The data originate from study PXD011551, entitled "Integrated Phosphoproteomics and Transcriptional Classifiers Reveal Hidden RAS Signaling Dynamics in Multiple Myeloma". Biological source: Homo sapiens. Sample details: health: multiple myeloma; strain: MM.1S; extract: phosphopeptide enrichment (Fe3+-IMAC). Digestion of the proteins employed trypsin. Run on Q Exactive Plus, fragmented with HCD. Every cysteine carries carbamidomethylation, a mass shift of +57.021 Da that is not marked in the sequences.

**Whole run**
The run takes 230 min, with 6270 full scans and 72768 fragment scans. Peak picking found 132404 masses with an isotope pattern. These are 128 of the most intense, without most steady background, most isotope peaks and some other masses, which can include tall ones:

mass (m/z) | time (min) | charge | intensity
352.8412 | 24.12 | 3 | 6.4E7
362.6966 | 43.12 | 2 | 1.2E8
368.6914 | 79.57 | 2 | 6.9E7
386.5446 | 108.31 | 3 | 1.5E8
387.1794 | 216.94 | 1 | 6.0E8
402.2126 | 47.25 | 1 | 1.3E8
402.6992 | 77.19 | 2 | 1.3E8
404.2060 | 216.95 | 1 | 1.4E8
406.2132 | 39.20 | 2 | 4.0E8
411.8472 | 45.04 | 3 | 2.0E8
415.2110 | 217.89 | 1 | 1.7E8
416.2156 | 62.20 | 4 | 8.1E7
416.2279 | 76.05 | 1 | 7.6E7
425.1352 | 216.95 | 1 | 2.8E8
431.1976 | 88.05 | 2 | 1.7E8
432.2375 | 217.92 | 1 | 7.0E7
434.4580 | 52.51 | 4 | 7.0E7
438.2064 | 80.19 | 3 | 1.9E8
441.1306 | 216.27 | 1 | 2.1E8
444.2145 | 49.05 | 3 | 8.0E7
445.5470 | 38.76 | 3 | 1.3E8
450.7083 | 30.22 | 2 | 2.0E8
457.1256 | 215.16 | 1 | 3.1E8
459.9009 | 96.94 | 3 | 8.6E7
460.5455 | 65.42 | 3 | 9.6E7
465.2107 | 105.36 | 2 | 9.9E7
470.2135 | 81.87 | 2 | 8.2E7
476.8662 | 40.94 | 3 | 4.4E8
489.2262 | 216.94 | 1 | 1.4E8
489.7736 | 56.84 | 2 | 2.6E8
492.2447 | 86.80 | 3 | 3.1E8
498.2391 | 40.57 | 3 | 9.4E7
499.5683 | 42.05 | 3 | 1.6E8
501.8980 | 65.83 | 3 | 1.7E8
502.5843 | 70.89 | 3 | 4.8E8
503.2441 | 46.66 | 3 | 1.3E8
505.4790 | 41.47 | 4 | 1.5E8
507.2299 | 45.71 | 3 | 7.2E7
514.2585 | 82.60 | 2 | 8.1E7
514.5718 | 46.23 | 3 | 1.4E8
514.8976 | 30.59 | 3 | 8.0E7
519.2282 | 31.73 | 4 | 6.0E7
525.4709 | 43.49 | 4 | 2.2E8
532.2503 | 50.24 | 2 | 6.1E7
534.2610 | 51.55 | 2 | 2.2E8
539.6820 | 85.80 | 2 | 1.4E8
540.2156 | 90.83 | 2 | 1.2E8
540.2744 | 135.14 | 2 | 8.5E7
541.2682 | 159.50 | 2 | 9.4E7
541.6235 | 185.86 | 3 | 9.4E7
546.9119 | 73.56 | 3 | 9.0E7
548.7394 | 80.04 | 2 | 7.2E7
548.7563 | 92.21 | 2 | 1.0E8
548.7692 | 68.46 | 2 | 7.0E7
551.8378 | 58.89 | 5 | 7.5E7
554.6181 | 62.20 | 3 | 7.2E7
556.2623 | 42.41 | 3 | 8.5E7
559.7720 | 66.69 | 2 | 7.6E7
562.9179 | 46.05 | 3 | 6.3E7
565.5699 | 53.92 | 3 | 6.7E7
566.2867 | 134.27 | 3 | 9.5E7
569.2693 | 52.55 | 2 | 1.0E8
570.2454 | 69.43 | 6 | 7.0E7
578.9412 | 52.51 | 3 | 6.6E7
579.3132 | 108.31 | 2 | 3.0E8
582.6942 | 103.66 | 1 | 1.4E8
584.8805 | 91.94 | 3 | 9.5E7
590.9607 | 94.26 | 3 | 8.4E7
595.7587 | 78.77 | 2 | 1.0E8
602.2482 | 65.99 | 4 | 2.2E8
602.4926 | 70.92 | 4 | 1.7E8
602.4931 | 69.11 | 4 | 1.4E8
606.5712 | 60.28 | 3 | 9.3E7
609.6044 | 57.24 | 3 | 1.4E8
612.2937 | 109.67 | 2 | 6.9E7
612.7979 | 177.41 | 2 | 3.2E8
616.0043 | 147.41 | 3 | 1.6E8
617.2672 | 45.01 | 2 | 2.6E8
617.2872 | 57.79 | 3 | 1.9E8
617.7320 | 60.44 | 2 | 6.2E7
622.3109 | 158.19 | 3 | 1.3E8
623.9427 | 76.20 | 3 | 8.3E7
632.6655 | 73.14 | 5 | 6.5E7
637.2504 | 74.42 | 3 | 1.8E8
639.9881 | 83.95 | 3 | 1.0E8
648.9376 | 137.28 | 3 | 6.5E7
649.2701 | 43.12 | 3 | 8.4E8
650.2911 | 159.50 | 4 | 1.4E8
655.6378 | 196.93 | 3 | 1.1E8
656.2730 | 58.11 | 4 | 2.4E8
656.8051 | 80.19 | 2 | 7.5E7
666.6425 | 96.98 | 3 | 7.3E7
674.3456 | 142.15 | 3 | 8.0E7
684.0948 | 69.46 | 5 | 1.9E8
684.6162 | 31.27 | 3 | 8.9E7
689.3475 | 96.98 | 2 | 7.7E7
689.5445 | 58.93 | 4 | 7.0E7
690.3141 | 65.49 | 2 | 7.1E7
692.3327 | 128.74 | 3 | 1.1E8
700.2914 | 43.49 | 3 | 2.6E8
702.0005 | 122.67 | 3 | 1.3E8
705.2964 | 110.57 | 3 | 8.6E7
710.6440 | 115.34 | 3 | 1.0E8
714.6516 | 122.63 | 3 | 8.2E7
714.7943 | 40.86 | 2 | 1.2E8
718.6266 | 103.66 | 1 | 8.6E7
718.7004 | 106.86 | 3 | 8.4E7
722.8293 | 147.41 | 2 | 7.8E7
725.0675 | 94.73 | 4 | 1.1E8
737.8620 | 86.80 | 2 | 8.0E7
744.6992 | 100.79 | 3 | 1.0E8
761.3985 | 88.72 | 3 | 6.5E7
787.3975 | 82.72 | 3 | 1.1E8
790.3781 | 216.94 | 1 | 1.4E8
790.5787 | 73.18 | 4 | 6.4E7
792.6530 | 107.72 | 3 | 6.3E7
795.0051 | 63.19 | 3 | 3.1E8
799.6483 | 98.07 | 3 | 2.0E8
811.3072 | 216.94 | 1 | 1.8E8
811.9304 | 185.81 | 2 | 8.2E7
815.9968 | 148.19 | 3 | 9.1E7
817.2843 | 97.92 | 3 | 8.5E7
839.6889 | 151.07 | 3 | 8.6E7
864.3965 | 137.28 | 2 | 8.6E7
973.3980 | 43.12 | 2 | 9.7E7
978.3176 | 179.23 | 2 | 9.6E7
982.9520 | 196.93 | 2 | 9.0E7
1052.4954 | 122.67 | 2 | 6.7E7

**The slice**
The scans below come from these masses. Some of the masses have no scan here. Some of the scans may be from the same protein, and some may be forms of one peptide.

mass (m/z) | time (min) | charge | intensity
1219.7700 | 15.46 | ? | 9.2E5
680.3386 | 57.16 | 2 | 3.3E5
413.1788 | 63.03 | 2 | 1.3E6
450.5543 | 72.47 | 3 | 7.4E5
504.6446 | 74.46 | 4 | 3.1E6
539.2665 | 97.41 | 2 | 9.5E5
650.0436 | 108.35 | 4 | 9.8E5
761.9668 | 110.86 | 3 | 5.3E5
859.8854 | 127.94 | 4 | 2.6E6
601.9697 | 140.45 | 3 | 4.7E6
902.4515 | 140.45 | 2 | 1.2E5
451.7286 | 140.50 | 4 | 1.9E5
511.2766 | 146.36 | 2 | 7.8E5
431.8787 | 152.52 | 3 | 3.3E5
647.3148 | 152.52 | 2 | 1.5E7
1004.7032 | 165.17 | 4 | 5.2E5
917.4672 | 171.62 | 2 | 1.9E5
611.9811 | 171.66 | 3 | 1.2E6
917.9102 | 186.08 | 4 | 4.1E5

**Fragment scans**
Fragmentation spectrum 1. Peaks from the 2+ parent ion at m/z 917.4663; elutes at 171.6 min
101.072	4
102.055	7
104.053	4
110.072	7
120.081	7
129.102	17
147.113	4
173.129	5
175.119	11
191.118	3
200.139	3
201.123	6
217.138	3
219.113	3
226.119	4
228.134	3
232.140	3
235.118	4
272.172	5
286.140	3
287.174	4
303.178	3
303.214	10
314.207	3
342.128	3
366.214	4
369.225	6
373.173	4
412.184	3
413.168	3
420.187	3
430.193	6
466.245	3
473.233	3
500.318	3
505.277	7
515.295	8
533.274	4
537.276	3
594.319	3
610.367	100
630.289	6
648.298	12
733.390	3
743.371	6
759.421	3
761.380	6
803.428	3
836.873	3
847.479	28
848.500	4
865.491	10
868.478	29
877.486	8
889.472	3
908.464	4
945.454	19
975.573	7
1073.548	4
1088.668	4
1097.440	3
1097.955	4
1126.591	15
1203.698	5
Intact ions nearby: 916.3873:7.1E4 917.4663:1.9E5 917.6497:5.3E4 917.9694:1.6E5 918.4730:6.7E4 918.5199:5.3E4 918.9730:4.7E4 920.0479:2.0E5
Plausible peptides: {"AFGSGIDIKPGT[+79.9663]PPIAGR": "very strong"}
Ions assigned:
101.072	4	?
102.055	7	?
104.053	4	?
110.072	7	?
120.081	7	immonium F
129.102	17	?
147.113	4	?
173.129	5	?
175.119	11	y1
191.118	3	a2
200.139	3	?
201.123	6	?
217.138	3	?
219.113	3	b2
226.119	4	?
228.134	3	?
232.140	3	y2
235.118	4	?
272.172	5	?
286.140	3	int(GID)
287.174	4	?
303.178	3	y3
303.214	10	?
314.207	3	?
342.128	3	?
366.214	4	?
369.225	6	?
373.173	4	int(SGID)
412.184	3	?
413.168	3	?
420.187	3	b5
430.193	6	?
466.245	3	?
473.233	3	y9 2+
500.318	3	?
505.277	7	a6
515.295	8	?
533.274	4	b6
537.276	3	y10 2+
594.319	3	?
610.367	100	y6
630.289	6	b7-H2O
648.298	12	b7
733.390	3	a8
743.371	6	b8-H2O
759.421	3	y16-H3PO4 2+
761.380	6	b8
803.428	3	?
836.873	3	?
847.479	28	y9-H3PO4
848.500	4	?
865.491	10	?
868.478	29	precursor-H3PO4 2+
877.486	8	?
889.472	3	b9
908.464	4	precursor-H2O 2+
945.454	19	y9
975.573	7	y10-H3PO4
1073.548	4	y10
1088.668	4	y11-H3PO4
1097.440	3	?
1097.955	4	?
1126.591	15	b12-H3PO4
1203.698	5	?

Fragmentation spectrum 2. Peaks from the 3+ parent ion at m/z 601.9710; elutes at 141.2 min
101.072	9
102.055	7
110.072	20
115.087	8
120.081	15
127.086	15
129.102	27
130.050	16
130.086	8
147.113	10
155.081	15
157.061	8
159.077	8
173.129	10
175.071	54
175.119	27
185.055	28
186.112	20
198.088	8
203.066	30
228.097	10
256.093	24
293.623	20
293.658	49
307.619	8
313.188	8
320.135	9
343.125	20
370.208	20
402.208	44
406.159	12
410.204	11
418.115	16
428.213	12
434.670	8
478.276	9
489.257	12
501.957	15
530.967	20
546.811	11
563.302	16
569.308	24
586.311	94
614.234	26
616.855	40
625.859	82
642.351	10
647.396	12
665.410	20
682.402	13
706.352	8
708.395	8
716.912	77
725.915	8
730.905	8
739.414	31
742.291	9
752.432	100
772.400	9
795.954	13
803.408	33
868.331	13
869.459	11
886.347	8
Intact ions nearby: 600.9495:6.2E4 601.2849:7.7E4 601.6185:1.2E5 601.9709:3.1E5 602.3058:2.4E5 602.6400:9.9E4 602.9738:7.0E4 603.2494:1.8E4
Plausible peptides: {"DSAS[+79.9663]LPRKPSVPWQR": "very strong"}
Ions assigned:
101.072	9	immonium Q
102.055	7	?
110.072	20	?
115.087	8	?
120.081	15	?
127.086	15	?
129.102	27	?
130.050	16	?
130.086	8	?
147.113	10	?
155.081	15	?
157.061	8	?
159.077	8	int(SA)
173.129	10	?
175.071	54	a2
175.119	27	y1
185.055	28	b2-H2O
186.112	20	?
198.088	8	?
203.066	30	b2
228.097	10	?
256.093	24	b3-H2O
293.623	20	?
293.658	49	y4 2+
307.619	8	?
313.188	8	int(KPS)
320.135	9	?
343.125	20	b4-H3PO4
370.208	20	?
402.208	44	?
406.159	12	?
410.204	11	?
418.115	16	?
428.213	12	?
434.670	8	?
478.276	9	?
489.257	12	y3
501.957	15	?
530.967	20	?
546.811	11	?
563.302	16	?
569.308	24	precursor-H3PO4 3+
586.311	94	y4
614.234	26	?
616.855	40	y10-H2O 2+
625.859	82	y10 2+
642.351	10	?
647.396	12	?
665.410	20	int(PRKPSV)
682.402	13	y11 2+
706.352	8	?
708.395	8	?
716.912	77	y12-H3PO4 2+
725.915	8	?
730.905	8	?
739.414	31	?
742.291	9	?
752.432	100	y13-H3PO4 2+
772.400	9	?
795.954	13	y14-H3PO4 2+
803.408	33	?
868.331	13	?
869.459	11	y7
886.347	8	?

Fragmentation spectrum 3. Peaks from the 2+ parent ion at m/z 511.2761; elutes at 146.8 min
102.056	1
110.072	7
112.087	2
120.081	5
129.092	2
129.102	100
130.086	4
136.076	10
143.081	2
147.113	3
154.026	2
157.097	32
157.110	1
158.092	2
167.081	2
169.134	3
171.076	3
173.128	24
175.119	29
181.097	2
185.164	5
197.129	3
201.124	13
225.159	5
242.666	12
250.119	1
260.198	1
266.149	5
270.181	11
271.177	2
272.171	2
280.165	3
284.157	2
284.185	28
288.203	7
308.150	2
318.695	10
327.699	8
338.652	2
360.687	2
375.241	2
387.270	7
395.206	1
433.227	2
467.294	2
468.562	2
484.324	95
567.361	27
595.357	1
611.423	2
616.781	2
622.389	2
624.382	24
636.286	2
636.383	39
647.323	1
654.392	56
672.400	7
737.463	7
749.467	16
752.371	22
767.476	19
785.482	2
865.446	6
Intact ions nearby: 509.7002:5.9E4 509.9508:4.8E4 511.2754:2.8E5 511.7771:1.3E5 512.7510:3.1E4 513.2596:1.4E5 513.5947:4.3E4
Plausible peptides: {"GVIST[+79.9663]PVIR": "very strong"}
Ions assigned:
102.056	1	?
110.072	7	?
112.087	2	immonium R-NH3
120.081	5	?
129.092	2	?
129.102	100	a2
130.086	4	?
136.076	10	?
143.081	2	?
147.113	3	?
154.026	2	?
157.097	32	b2
157.110	1	y1-H2O
158.092	2	y1-NH3
167.081	2	?
169.134	3	int(PV-CO)
171.076	3	?
173.128	24	int(IS-CO)
175.119	29	y1
181.097	2	?
185.164	5	?
197.129	3	int(PV)
201.124	13	int(IS)
225.159	5	?
242.666	12	y4 2+
250.119	1	?
260.198	1	?
266.149	5	?
270.181	11	b3
271.177	2	y2-NH3
272.171	2	?
280.165	3	?
284.157	2	?
284.185	28	y5-H3PO4 2+
288.203	7	y2
308.150	2	?
318.695	10	?
327.699	8	y6-H3PO4 2+
338.652	2	?
360.687	2	?
375.241	2	?
387.270	7	y3
395.206	1	?
433.227	2	y7 2+
467.294	2	y4-NH3
468.562	2	?
484.324	95	y4
567.361	27	y5-H3PO4
595.357	1	?
611.423	2	?
616.781	2	?
622.389	2	?
624.382	24	?
636.286	2	?
636.383	39	?
647.323	1	y5-H2O
654.392	56	y6-H3PO4
672.400	7	?
737.463	7	?
749.467	16	?
752.371	22	y6
767.476	19	y7-H3PO4
785.482	2	?
865.446	6	y7

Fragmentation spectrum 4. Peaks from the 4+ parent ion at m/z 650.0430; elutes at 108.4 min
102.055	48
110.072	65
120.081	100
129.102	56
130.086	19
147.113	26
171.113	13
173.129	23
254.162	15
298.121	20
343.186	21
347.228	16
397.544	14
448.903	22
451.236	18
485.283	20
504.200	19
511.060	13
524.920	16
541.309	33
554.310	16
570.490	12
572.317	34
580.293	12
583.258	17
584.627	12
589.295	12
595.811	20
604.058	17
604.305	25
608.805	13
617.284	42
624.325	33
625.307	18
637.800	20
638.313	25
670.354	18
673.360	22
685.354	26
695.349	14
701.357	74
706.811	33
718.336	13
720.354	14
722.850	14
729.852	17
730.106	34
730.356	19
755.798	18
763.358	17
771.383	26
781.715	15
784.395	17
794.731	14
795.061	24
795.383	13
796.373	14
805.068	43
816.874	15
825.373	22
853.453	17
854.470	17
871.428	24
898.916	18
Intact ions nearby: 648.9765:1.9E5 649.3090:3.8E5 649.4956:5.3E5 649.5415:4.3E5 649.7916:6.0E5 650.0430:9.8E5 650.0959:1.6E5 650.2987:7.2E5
Plausible peptides: {"LRAGSSEFDS[+79.9663]EHNLTSNEGHSLK picked at isotope +2": "very strong"}
Ions assigned:
102.055	48	immonium E
110.072	65	immonium H
120.081	100	immonium F
129.102	56	y1-H2O
130.086	19	y1-NH3
147.113	26	y1
171.113	13	?
173.129	23	?
254.162	15	?
298.121	20	?
343.186	21	?
347.228	16	y3
397.544	14	?
448.903	22	?
451.236	18	?
485.283	20	b5
504.200	19	b13 3+
511.060	13	?
524.920	16	?
541.309	33	y5
554.310	16	b6-H2O
570.490	12	?
572.317	34	b6
580.293	12	?
583.258	17	?
584.627	12	?
589.295	12	?
595.811	20	?
604.058	17	?
604.305	25	?
608.805	13	?
617.284	42	?
624.325	33	?
625.307	18	?
637.800	20	?
638.313	25	?
670.354	18	y6
673.360	22	a7
685.354	26	?
695.349	14	?
701.357	74	b7
706.811	33	b13-H3PO4 2+
718.336	13	?
720.354	14	?
722.850	14	?
729.852	17	?
730.106	34	?
730.356	19	?
755.798	18	b13 2+
763.358	17	b14-H3PO4 2+
771.383	26	?
781.715	15	?
784.395	17	y7
794.731	14	?
795.061	24	?
795.383	13	?
796.373	14	?
805.068	43	?
816.874	15	?
825.373	22	y15-H3PO4 2+
853.453	17	?
854.470	17	?
871.428	24	y8
898.916	18	y16-H3PO4 2+

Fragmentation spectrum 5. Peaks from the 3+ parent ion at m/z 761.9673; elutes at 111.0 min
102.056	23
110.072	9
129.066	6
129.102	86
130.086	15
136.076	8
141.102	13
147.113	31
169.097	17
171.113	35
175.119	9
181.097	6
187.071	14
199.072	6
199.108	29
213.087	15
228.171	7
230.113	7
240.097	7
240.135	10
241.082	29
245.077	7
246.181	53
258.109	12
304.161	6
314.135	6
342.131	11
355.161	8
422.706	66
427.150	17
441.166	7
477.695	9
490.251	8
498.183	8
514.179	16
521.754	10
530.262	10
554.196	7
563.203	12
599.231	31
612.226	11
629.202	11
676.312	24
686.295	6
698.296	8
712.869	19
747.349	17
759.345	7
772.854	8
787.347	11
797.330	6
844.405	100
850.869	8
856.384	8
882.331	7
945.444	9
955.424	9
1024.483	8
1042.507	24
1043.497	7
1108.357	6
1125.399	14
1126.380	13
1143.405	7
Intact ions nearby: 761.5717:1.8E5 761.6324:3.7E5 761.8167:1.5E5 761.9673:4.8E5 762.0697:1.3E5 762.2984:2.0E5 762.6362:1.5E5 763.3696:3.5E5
Plausible peptides: {"QEEGADAS[+79.9663]EEDPTPAGEEDVK picked at isotope +1": "strong"}
Ions assigned:
102.056	23	immonium E
110.072	9	?
129.066	6	int(GA)
129.102	86	y1-H2O
130.086	15	y1-NH3
136.076	8	?
141.102	13	int(PA-CO)
147.113	31	y1
169.097	17	int(PA)
171.113	35	int(PT-CO)
175.119	9	?
181.097	6	int(PT-H2O)
187.071	14	int(EG)
199.072	6	?
199.108	29	int(PT)
213.087	15	int(DP)
228.171	7	y2-H2O
230.113	7	a2
240.097	7	b2-H2O
240.135	10	?
241.082	29	b2-NH3
245.077	7	int(ED)
246.181	53	y2
258.109	12	b2
304.161	6	?
314.135	6	int(DPT)
342.131	11	int(EDP)
355.161	8	int(PAGE)
422.706	66	y8 2+
427.150	17	b4-NH3
441.166	7	?
477.695	9	?
490.251	8	y4
498.183	8	b5-NH3
514.179	16	?
521.754	10	y10 2+
530.262	10	?
554.196	7	?
563.203	12	?
599.231	31	int(PAGEED)
612.226	11	b6-H2O
629.202	11	?
676.312	24	y6
686.295	6	?
698.296	8	?
712.869	19	?
747.349	17	y7
759.345	7	?
772.854	8	?
787.347	11	?
797.330	6	?
844.405	100	y8
850.869	8	?
856.384	8	?
882.331	7	?
945.444	9	y9
955.424	9	?
1024.483	8	y10-H2O
1042.507	24	y10
1043.497	7	?
1108.357	6	b10-H2O
1125.399	14	?
1126.380	13	?
1143.405	7	b11-H3PO4

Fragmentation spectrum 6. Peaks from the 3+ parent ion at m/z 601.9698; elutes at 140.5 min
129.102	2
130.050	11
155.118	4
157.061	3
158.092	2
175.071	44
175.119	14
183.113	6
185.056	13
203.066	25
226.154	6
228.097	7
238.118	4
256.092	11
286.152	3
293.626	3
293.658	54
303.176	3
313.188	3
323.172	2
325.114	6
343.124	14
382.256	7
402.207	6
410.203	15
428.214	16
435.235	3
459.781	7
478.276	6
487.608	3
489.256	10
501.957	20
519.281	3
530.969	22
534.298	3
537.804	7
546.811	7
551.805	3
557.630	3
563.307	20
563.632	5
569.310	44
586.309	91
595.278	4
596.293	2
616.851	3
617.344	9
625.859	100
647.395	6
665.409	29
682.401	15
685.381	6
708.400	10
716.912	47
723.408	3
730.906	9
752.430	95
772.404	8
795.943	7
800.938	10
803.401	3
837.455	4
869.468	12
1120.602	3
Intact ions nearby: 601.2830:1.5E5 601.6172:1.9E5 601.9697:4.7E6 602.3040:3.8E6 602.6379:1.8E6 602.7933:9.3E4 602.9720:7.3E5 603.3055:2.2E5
Same precursor as scan 2. The peaks in common include scan 2's b2, y1, y3, y4, y4 2+, y7, y10 2+ and y11 2+.
Plausible peptides: {"DSAS[+79.9663]LPRKPSVPWQR": "very strong"}
Ions assigned:
129.102	2	?
130.050	11	?
155.118	4	?
157.061	3	?
158.092	2	y1-NH3
175.071	44	a2
175.119	14	y1
183.113	6	?
185.056	13	b2-H2O
203.066	25	b2
226.154	6	int(KP)
228.097	7	?
238.118	4	?
256.092	11	b3-H2O
286.152	3	y2-NH3
293.626	3	?
293.658	54	y4 2+
303.176	3	y2
313.188	3	int(KPS)
323.172	2	?
325.114	6	?
343.124	14	b4-H3PO4
382.256	7	int(PRK)
402.207	6	?
410.203	15	?
428.214	16	?
435.235	3	y7 2+
459.781	7	?
478.276	6	?
487.608	3	?
489.256	10	y3
501.957	20	?
519.281	3	?
530.969	22	?
534.298	3	?
537.804	7	?
546.811	7	?
551.805	3	?
557.630	3	?
563.307	20	?
563.632	5	?
569.310	44	precursor-H3PO4 3+
586.309	91	y4
595.278	4	?
596.293	2	precursor-NH3 3+
616.851	3	y10-H2O 2+
617.344	9	y10-NH3 2+
625.859	100	y10 2+
647.395	6	?
665.409	29	int(PRKPSV)
682.401	15	y11 2+
685.381	6	y5
708.400	10	?
716.912	47	y12-H3PO4 2+
723.408	3	?
730.906	9	?
752.430	95	y13-H3PO4 2+
772.404	8	y6
795.943	7	y14-H3PO4 2+
800.938	10	?
803.401	3	?
837.455	4	b8-H3PO4
869.468	12	y7
1120.602	3	b11-H3PO4

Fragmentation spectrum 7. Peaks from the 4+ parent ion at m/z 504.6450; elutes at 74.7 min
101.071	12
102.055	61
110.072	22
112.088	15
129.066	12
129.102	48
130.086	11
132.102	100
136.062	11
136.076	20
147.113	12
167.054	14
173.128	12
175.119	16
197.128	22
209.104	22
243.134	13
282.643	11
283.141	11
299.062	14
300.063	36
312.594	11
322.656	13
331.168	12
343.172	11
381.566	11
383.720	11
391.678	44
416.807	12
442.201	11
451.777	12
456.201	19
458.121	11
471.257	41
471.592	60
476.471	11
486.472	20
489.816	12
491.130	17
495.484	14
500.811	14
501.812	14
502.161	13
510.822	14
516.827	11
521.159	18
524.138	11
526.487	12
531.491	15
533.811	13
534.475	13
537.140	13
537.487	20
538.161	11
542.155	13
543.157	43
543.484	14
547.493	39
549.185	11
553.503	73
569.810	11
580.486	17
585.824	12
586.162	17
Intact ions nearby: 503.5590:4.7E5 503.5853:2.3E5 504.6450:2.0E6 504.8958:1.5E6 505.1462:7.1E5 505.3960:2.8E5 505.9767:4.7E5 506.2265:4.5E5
Plausible peptides: unknown

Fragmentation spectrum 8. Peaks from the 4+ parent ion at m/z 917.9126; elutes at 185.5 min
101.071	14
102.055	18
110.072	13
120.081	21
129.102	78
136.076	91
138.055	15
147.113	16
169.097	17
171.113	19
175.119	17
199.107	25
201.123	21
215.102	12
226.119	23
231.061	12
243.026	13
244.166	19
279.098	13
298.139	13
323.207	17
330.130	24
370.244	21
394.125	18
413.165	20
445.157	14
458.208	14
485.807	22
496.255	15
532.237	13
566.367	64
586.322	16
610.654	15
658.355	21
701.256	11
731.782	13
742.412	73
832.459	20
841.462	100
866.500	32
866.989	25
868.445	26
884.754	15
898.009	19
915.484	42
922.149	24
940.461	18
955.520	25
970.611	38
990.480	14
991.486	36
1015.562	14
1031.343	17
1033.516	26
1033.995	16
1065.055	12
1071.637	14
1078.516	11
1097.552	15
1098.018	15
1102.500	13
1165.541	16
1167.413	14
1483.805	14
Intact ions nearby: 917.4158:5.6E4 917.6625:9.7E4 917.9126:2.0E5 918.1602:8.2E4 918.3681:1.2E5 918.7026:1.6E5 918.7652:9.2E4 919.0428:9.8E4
Plausible peptides: {"KQLSES[+79.9663]S[+79.9663]DDDYDDVDIPTPAEDTPPPLPPKPK picked at isotope +2": "weak", "KQLS[+79.9663]ESS[+79.9663]DDDYDDVDIPTPAEDTPPPLPPKPK picked at isotope +2": "very weak", "KQLS[+79.9663]ES[+79.9663]SDDDYDDVDIPTPAEDTPPPLPPKPK picked at isotope +2": "very weak", "KQLSES[+79.9663]SDDDY[+79.9663]DDVDIPTPAEDTPPPLPPKPK picked at isotope +2": "very weak"}
These differ only in where the modification sits.
Ions assigned, assuming the first:
101.071	14	immonium Q
102.055	18	immonium E
110.072	13	?
120.081	21	b2-H2O 2+
129.102	78	y1-H2O
136.076	91	immonium Y
138.055	15	?
147.113	16	y1
169.097	17	int(PA)
171.113	19	int(PT-CO)
175.119	17	?
199.107	25	int(PT)
201.123	21	int(LS)
215.102	12	int(DV)
226.119	23	?
231.061	12	int(DD)
243.026	13	?
244.166	19	y2
279.098	13	int(DY)
298.139	13	int(PAE)
323.207	17	int(PPK)
330.130	24	int(DDV)
370.244	21	b3
394.125	18	int(DDY)
413.165	20	int(PAED)
445.157	14	int(DDVD)
458.208	14	?
485.807	22	y9 2+
496.255	15	?
532.237	13	?
566.367	64	y5
586.322	16	b5
610.654	15	?
658.355	21	?
701.256	11	?
731.782	13	?
742.412	73	y14 2+
832.459	20	y16-H2O 2+
841.462	100	y16 2+
866.500	32	?
866.989	25	?
868.445	26	?
884.754	15	?
898.009	19	y17 2+
915.484	42	?
922.149	24	?
940.461	18	?
955.520	25	y18 2+
970.611	38	y9
990.480	14	?
991.486	36	?
1015.562	14	?
1031.343	17	?
1033.516	26	?
1033.995	16	?
1065.055	12	?
1071.637	14	?
1078.516	11	?
1097.552	15	?
1098.018	15	?
1102.500	13	?
1165.541	16	?
1167.413	14	b10-H3PO4
1483.805	14	y14

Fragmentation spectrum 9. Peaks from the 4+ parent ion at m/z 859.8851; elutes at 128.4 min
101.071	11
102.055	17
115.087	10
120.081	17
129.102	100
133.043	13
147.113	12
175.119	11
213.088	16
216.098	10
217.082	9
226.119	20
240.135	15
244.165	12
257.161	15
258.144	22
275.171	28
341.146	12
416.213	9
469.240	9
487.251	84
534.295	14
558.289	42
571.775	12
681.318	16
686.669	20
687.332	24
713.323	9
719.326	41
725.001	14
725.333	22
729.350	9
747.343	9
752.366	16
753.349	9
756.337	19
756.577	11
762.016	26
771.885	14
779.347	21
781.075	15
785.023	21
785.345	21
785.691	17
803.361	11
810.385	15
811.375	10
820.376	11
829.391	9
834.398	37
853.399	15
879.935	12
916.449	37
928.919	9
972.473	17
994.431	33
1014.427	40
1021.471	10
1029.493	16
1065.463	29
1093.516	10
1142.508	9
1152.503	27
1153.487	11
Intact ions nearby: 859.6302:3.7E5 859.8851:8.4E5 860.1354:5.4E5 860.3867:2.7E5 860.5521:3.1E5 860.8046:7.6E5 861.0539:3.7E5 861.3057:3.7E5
Plausible peptides: {"FLS[+79.9663]RSVEDVRPHHTDANNQSACFEAPDQK picked at isotope +1": "weak", "FLSRS[+79.9663]VEDVRPHHTDANNQSACFEAPDQK picked at isotope +1": "weak"}
These differ only in where the modification sits.
Ions assigned, assuming the first:
101.071	11	immonium Q
102.055	17	immonium E
115.087	10	?
120.081	17	immonium F
129.102	100	y1-H2O
133.043	13	immonium C(cam)
147.113	12	y1
175.119	11	?
213.088	16	int(PD)
216.098	10	int(QS)
217.082	9	int(TD)
226.119	20	?
240.135	15	?
244.165	12	?
257.161	15	y2-H2O
258.144	22	y2-NH3
275.171	28	y2
341.146	12	int(PDQ)
416.213	9	?
469.240	9	y4-H2O
487.251	84	y4
534.295	14	?
558.289	42	y5
571.775	12	?
681.318	16	b17 3+
686.669	20	?
687.332	24	y6
713.323	9	?
719.326	41	b18 3+
725.001	14	?
725.333	22	?
729.350	9	?
747.343	9	?
752.366	16	b12 2+
753.349	9	?
756.337	19	?
756.577	11	?
762.016	26	b19 3+
771.885	14	?
779.347	21	?
781.075	15	?
785.023	21	?
785.345	21	?
785.691	17	?
803.361	11	?
810.385	15	?
811.375	10	?
820.376	11	?
829.391	9	?
834.398	37	y7
853.399	15	?
879.935	12	b15-H3PO4 2+
916.449	37	b8-H3PO4
928.919	9	b15 2+
972.473	17	b17-H3PO4 2+
994.431	33	y8
1014.427	40	b8
1021.471	10	b17 2+
1029.493	16	b18-H3PO4 2+
1065.463	29	y9
1093.516	10	b19-H3PO4 2+
1142.508	9	b19 2+
1152.503	27	y10
1153.487	11	y20-NH3 2+

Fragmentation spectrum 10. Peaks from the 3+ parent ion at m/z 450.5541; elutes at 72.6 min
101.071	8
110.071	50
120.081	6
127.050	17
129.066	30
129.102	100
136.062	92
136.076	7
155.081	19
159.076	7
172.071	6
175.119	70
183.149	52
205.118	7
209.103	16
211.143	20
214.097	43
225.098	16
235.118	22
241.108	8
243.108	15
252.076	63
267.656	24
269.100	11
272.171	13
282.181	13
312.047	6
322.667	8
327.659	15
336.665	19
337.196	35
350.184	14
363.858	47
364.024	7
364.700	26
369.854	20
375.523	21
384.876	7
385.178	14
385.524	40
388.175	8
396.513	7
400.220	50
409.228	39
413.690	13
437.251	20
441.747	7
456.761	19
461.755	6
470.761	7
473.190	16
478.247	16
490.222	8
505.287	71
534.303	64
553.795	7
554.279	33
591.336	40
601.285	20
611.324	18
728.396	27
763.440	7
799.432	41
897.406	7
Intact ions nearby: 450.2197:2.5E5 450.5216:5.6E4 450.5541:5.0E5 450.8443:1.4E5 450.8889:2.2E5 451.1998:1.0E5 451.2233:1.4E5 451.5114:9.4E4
Plausible peptides: {"AGNPIAHIS[+79.9663]PHR": "very strong"}
Ions assigned:
101.071	8	a2
110.071	50	immonium H
120.081	6	?
127.050	17	?
129.066	30	b2
129.102	100	?
136.062	92	?
136.076	7	?
155.081	19	?
159.076	7	?
172.071	6	?
175.119	70	y1
183.149	52	?
205.118	7	y3 2+
209.103	16	?
211.143	20	?
214.097	43	?
225.098	16	b3-H2O
235.118	22	?
241.108	8	?
243.108	15	b3
252.076	63	?
267.656	24	?
269.100	11	?
272.171	13	?
282.181	13	int(PIA)
312.047	6	?
322.667	8	b7-NH3 2+
327.659	15	?
336.665	19	?
337.196	35	?
350.184	14	?
363.858	47	?
364.024	7	?
364.700	26	y6-H3PO4 2+
369.854	20	y9 3+
375.523	21	?
384.876	7	?
385.178	14	?
385.524	40	?
388.175	8	?
396.513	7	?
400.220	50	y7-H3PO4 2+
409.228	39	y3
413.690	13	y6 2+
437.251	20	?
441.747	7	?
456.761	19	y8-H3PO4 2+
461.755	6	?
470.761	7	b10-H3PO4 2+
473.190	16	?
478.247	16	y4-H3PO4
490.222	8	?
505.287	71	y9-H3PO4 2+
534.303	64	?
553.795	7	?
554.279	33	y9 2+
591.336	40	y5-H3PO4
601.285	20	?
611.324	18	?
728.396	27	y6-H3PO4
763.440	7	?
799.432	41	y7-H3PO4
897.406	7	y7

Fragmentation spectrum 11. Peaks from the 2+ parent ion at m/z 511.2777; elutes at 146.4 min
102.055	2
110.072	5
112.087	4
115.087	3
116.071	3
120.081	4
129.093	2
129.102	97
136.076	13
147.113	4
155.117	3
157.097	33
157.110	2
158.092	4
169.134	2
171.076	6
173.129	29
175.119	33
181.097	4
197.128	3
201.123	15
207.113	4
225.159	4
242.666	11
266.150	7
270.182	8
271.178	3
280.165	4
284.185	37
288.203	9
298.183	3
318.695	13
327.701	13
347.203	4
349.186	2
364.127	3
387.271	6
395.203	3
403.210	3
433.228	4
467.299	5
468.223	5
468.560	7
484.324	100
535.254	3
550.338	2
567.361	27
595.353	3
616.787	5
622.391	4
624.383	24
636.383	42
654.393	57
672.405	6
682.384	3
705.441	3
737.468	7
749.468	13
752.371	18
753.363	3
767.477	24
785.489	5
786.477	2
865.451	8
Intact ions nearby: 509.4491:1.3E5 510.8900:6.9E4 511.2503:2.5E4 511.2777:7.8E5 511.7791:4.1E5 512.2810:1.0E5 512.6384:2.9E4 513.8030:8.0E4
The same precursor as scan 3 and at about the same time. Shared peaks include that scan's y1, y2, y3, y4, y4 2+, y6, y7 and y7 2+.
Plausible peptides: {"GVIST[+79.9663]PVIR": "strong"}
Ions assigned:
102.055	2	?
110.072	5	?
112.087	4	immonium R-NH3
115.087	3	?
116.071	3	?
120.081	4	?
129.093	2	?
129.102	97	a2
136.076	13	?
147.113	4	?
155.117	3	?
157.097	33	b2
157.110	2	y1-H2O
158.092	4	y1-NH3
169.134	2	int(PV-CO)
171.076	6	?
173.129	29	int(IS-CO)
175.119	33	y1
181.097	4	?
197.128	3	int(PV)
201.123	15	int(IS)
207.113	4	?
225.159	4	?
242.666	11	y4 2+
266.150	7	?
270.182	8	b3
271.178	3	y2-NH3
280.165	4	?
284.185	37	y5-H3PO4 2+
288.203	9	y2
298.183	3	?
318.695	13	?
327.701	13	y6-H3PO4 2+
347.203	4	?
349.186	2	?
364.127	3	?
387.271	6	y3
395.203	3	?
403.210	3	?
433.228	4	y7 2+
467.299	5	y4-NH3
468.223	5	?
468.560	7	?
484.324	100	y4
535.254	3	?
550.338	2	?
567.361	27	y5-H3PO4
595.353	3	?
616.787	5	?
622.391	4	?
624.383	24	?
636.383	42	?
654.393	57	y6-H3PO4
672.405	6	?
682.384	3	?
705.441	3	?
737.468	7	?
749.468	13	?
752.371	18	y6
753.363	3	?
767.477	24	y7-H3PO4
785.489	5	?
786.477	2	?
865.451	8	y7

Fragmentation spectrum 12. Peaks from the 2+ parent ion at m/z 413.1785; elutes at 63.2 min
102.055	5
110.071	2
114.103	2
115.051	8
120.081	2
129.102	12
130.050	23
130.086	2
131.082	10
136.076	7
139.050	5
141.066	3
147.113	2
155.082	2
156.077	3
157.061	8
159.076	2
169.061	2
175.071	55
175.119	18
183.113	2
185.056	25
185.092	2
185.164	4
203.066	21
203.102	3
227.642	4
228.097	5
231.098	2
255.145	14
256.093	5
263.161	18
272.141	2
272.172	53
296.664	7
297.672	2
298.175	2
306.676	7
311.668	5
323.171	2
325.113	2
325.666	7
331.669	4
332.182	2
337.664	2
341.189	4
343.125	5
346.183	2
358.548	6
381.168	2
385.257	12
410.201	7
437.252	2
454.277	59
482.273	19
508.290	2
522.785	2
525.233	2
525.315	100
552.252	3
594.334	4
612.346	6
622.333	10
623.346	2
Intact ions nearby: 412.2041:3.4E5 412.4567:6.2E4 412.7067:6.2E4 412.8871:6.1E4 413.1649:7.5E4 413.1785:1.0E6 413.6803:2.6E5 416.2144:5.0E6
Plausible peptides: {"DSAS[+79.9663]LPR": "very strong"}
Ions assigned:
102.055	5	?
110.071	2	?
114.103	2	?
115.051	8	?
120.081	2	?
129.102	12	?
130.050	23	?
130.086	2	?
131.082	10	int(SA-CO)
136.076	7	?
139.050	5	?
141.066	3	int(SA-H2O)
147.113	2	?
155.082	2	?
156.077	3	?
157.061	8	?
159.076	2	int(SA)
169.061	2	?
175.071	55	a2
175.119	18	y1
183.113	2	?
185.056	25	b2-H2O
185.092	2	?
185.164	4	?
203.066	21	b2
203.102	3	?
227.642	4	y4-H3PO4 2+
228.097	5	?
231.098	2	?
255.145	14	y2-NH3
256.093	5	b3-H2O
263.161	18	y5-H3PO4 2+
272.141	2	?
272.172	53	y2
296.664	7	?
297.672	2	?
298.175	2	?
306.676	7	y6-H3PO4 2+
311.668	5	?
323.171	2	?
325.113	2	?
325.666	7	?
331.669	4	?
332.182	2	?
337.664	2	?
341.189	4	?
343.125	5	b4-H3PO4
346.183	2	?
358.548	6	?
381.168	2	?
385.257	12	y3
410.201	7	?
437.252	2	?
454.277	59	y4-H3PO4
482.273	19	?
508.290	2	?
522.785	2	?
525.233	2	?
525.315	100	y5-H3PO4
552.252	3	y4
594.334	4	?
612.346	6	y6-H3PO4
622.333	10	?
623.346	2	?

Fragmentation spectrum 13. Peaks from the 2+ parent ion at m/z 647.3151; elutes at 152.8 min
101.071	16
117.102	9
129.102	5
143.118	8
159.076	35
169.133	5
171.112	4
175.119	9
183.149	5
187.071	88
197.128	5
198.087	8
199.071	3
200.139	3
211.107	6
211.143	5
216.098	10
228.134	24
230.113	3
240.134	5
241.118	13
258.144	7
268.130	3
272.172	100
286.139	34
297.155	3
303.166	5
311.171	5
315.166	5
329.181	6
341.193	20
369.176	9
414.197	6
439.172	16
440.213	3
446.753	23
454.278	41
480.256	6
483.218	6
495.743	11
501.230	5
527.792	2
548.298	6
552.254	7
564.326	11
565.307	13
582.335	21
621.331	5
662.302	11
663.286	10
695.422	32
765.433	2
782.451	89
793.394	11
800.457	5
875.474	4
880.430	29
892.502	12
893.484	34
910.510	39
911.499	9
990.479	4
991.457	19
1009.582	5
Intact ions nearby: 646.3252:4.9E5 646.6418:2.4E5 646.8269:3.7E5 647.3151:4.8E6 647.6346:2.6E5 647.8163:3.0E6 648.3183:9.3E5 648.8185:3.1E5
Plausible peptides: {"DAVQSLQLS[+79.9663]PR": "very strong"}
Ions assigned:
101.071	16	immonium Q
117.102	9	?
129.102	5	?
143.118	8	int(AV-CO)
159.076	35	a2
169.133	5	?
171.112	4	int(AV)
175.119	9	y1
183.149	5	?
187.071	88	b2
197.128	5	?
198.087	8	int(QS-H2O)
199.071	3	?
200.139	3	int(VQ-CO)
211.107	6	?
211.143	5	?
216.098	10	int(QS)
228.134	24	int(VQ)
230.113	3	?
240.134	5	?
241.118	13	?
258.144	7	a3
268.130	3	b3-H2O
272.172	100	y2
286.139	34	b3
297.155	3	int(VQS-H2O)
303.166	5	?
311.171	5	int(QSL-H2O)
315.166	5	int(VQS)
329.181	6	int(QSL)
341.193	20	y3-H3PO4
369.176	9	?
414.197	6	b4
439.172	16	y3
440.213	3	?
446.753	23	?
454.278	41	y4-H3PO4
480.256	6	?
483.218	6	b5-H2O
495.743	11	y8-H2O 2+
501.230	5	b5
527.792	2	?
548.298	6	?
552.254	7	y4
564.326	11	?
565.307	13	?
582.335	21	y5-H3PO4
621.331	5	?
662.302	11	y5-H2O
663.286	10	y5-NH3
695.422	32	y6-H3PO4
765.433	2	?
782.451	89	y7-H3PO4
793.394	11	y6
800.457	5	?
875.474	4	?
880.430	29	y7
892.502	12	?
893.484	34	?
910.510	39	y8-H3PO4
911.499	9	?
990.479	4	y8-H2O
991.457	19	y8-NH3
1009.582	5	y9-H3PO4

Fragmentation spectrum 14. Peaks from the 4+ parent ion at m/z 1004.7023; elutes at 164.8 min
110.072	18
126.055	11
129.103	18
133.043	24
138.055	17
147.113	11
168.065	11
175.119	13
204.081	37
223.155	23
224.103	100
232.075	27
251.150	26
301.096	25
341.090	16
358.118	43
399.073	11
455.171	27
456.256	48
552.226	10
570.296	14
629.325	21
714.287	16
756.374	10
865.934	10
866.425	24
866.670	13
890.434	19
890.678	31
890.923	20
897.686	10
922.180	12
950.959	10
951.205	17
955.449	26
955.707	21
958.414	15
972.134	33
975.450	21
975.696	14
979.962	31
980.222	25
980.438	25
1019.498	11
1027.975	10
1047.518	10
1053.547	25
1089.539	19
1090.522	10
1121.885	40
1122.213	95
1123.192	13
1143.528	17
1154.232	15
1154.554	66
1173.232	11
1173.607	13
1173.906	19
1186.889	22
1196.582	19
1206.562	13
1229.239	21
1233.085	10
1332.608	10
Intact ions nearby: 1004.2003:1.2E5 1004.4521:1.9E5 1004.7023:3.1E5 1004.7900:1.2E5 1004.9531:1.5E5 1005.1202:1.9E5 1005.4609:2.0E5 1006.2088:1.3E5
Plausible peptides: {"CAS[+79.9663]GPPPNSPRPGPPPSTSS[+79.9663]PHLTAHSEPSLWNPPSR picked at isotope +2": "very weak", "CAS[+79.9663]GPPPNSPRPGPPPSTSSPHLTAHS[+79.9663]EPSLWNPPSR picked at isotope +2": "very weak", "CAS[+79.9663]GPPPNS[+79.9663]PRPGPPPSTSSPHLTAHSEPSLWNPPSR picked at isotope +2": "very weak", "CAS[+79.9663]GPPPNSPRPGPPPSTS[+79.9663]SPHLTAHSEPSLWNPPSR picked at isotope +2": "very weak"}
These differ only in where the modification sits.
Ions assigned, assuming the first:
110.072	18	immonium H
126.055	11	?
129.103	18	?
133.043	24	a1
138.055	17	?
147.113	11	?
168.065	11	?
175.119	13	y1
204.081	37	a2
223.155	23	?
224.103	100	?
232.075	27	b2
251.150	26	?
301.096	25	b3-H3PO4
341.090	16	?
358.118	43	b4-H3PO4
399.073	11	b3
455.171	27	b5-H3PO4
456.256	48	y4
552.226	10	b6-H3PO4
570.296	14	y5
629.325	21	?
714.287	16	?
756.374	10	y6
865.934	10	?
866.425	24	?
866.670	13	?
890.434	19	?
890.678	31	?
890.923	20	?
897.686	10	?
922.180	12	?
950.959	10	?
951.205	17	?
955.449	26	?
955.707	21	?
958.414	15	?
972.134	33	?
975.450	21	?
975.696	14	?
979.962	31	?
980.222	25	?
980.438	25	?
1019.498	11	?
1027.975	10	?
1047.518	10	?
1053.547	25	y9
1089.539	19	?
1090.522	10	?
1121.885	40	?
1122.213	95	y31 3+
1123.192	13	?
1143.528	17	?
1154.232	15	?
1154.554	66	y32 3+
1173.232	11	?
1173.607	13	?
1173.906	19	?
1186.889	22	y33 3+
1196.582	19	?
1206.562	13	?
1229.239	21	?
1233.085	10	y22 2+
1332.608	10	?

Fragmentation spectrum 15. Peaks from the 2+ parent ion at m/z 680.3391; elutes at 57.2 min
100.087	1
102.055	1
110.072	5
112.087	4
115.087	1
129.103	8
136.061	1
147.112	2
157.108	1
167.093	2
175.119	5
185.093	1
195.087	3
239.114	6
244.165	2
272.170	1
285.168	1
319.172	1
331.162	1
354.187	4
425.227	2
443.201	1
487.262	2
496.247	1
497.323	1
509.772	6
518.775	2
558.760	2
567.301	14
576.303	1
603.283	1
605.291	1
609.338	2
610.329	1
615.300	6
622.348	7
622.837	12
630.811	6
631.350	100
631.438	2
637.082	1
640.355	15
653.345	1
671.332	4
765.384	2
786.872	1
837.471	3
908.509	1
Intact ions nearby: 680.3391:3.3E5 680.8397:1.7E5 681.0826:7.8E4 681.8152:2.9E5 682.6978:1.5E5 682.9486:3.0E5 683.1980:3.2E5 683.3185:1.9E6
Plausible peptides: {"RQS[+79.9663]AGPWPRPK": "very strong"}
Ions assigned:
100.087	1	?
102.055	1	?
110.072	5	?
112.087	4	immonium R-NH3
115.087	1	?
129.103	8	y1-H2O
136.061	1	?
147.112	2	y1
157.108	1	?
167.093	2	?
175.119	5	?
185.093	1	?
195.087	3	?
239.114	6	?
244.165	2	y2
272.170	1	?
285.168	1	b2
319.172	1	?
331.162	1	?
354.187	4	b3-H3PO4
425.227	2	b4-H3PO4
443.201	1	?
487.262	2	?
496.247	1	?
497.323	1	y4
509.772	6	b9-H3PO4 2+
518.775	2	?
558.760	2	b9 2+
567.301	14	?
576.303	1	?
603.283	1	?
605.291	1	?
609.338	2	?
610.329	1	?
615.300	6	?
622.348	7	?
622.837	12	?
630.811	6	?
631.350	100	precursor-H3PO4 2+
631.438	2	?
637.082	1	?
640.355	15	?
653.345	1	?
671.332	4	precursor-H2O 2+
765.384	2	b7-H3PO4
786.872	1	?
837.471	3	y7
908.509	1	y8

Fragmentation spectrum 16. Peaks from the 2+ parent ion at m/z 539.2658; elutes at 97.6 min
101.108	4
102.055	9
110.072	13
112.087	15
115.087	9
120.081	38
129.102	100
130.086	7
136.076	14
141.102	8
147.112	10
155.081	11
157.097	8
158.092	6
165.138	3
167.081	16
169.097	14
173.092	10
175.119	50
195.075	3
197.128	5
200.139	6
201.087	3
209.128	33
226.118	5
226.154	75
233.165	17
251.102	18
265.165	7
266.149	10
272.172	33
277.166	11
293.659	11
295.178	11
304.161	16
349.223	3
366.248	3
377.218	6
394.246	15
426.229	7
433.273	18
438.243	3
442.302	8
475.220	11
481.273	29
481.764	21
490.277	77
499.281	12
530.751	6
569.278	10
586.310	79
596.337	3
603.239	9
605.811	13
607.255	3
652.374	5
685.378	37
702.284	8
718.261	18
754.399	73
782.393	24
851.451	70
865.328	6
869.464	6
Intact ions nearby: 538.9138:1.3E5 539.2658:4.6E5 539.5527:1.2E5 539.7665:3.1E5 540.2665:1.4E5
Relative to scan 6, the neutral mass is about 726.37 Da lighter. Recurring here: scan 6's y1, y4, y4 2+ and y5.
Plausible peptides: {"KPS[+79.9663]VPWQR": "very strong"}
Ions assigned:
101.108	4	a1
102.055	9	?
110.072	13	?
112.087	15	immonium R-NH3
115.087	9	?
120.081	38	?
129.102	100	?
130.086	7	?
136.076	14	?
141.102	8	?
147.112	10	?
155.081	11	?
157.097	8	?
158.092	6	y1-NH3
165.138	3	?
167.081	16	?
169.097	14	?
173.092	10	?
175.119	50	y1
195.075	3	?
197.128	5	int(VP)
200.139	6	?
201.087	3	?
209.128	33	b2-NH3
226.118	5	?
226.154	75	b2
233.165	17	?
251.102	18	?
265.165	7	?
266.149	10	?
272.172	33	?
277.166	11	?
293.659	11	y4 2+
295.178	11	b3-H3PO4
304.161	16	?
349.223	3	?
366.248	3	?
377.218	6	?
394.246	15	b4-H3PO4
426.229	7	y7-H3PO4 2+
433.273	18	?
438.243	3	?
442.302	8	?
475.220	11	y7 2+
481.273	29	?
481.764	21	?
490.277	77	precursor-H3PO4 2+
499.281	12	?
530.751	6	precursor-NH3 2+
569.278	10	y4-NH3
586.310	79	y4
596.337	3	?
603.239	9	?
605.811	13	?
607.255	3	?
652.374	5	?
685.378	37	y5
702.284	8	?
718.261	18	?
754.399	73	y6-H3PO4
782.393	24	?
851.451	70	y7-H3PO4
865.328	6	?
869.464	6	?

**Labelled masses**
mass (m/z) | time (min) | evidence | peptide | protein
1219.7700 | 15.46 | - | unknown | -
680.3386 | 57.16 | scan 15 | RQS[+79.9663]AGPWPRPK | RASAL3
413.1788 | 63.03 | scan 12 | DSAS[+79.9663]LPR | RASAL3 (or a close relative)
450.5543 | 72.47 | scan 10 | AGNPIAHIS[+79.9663]PHR | MAP4K1
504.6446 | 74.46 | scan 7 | unknown | -
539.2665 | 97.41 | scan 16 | KPS[+79.9663]VPWQR | RASAL3
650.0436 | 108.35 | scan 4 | LRAGSSEFDS[+79.9663]EHNLTSNEGHSLK picked at isotope +2 | RASAL3
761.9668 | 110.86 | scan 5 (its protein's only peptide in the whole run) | QEEGADAS[+79.9663]EEDPTPAGEEDVK picked at isotope +1 | ERICH1 (rests on one peptide)
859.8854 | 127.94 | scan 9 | FLS[+79.9663]RSVEDVRPHHTDANNQSACFEAPDQK picked at isotope +1 (site uncertain) | PRRC2C
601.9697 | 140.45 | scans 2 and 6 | DSAS[+79.9663]LPRKPSVPWQR | RASAL3
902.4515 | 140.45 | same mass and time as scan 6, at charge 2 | DSAS[+79.9663]LPRKPSVPWQR | RASAL3
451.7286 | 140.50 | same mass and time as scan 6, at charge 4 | DSAS[+79.9663]LPRKPSVPWQR | RASAL3
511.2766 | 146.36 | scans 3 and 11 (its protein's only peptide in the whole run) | GVIST[+79.9663]PVIR | FAM120A (rests on one peptide)
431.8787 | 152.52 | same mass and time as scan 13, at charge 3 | DAVQSLQLS[+79.9663]PR | RASAL3
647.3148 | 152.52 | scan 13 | DAVQSLQLS[+79.9663]PR | RASAL3
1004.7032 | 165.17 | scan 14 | CAS[+79.9663]GPPPNSPRPGPPPSTSS[+79.9663]PHLTAHSEPSLWNPPSR picked at isotope +2 (only a guess) | MAP4K1, if the peptide is right
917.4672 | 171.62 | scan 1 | AFGSGIDIKPGT[+79.9663]PPIAGR | PRRC2C
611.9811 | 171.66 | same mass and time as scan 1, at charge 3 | AFGSGIDIKPGT[+79.9663]PPIAGR | PRRC2C
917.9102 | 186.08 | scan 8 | KQLSES[+79.9663]S[+79.9663]DDDYDDVDIPTPAEDTPPPLPPKPK picked at isotope +2 (site uncertain) | MAP4K1

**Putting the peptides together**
- Scans 1 and 9: 2 peptides of Protein PRRC2C (PRRC2C, Q9Y520). These scans cover residues 874-902 and 2662-2679 of its 2896 residues.
- Scans 2, 4, 6, 12, 13, 15 and 16: 6 peptides of RAS protein activator like-3 (RASAL3, Q86YV0). These scans cover residues 829-839, 856-870, 940-962 and 980-990 of its 1011 residues. 1 of the peptides could also come from a close relative.
- Scans 8 and 10: 2 peptides of Mitogen-activated protein kinase kinase kinase kinase 1 (MAP4K1, Q92918). These scans cover residues 371-402 and 578-589 of its 833 residues. Scan 14 may belong here too.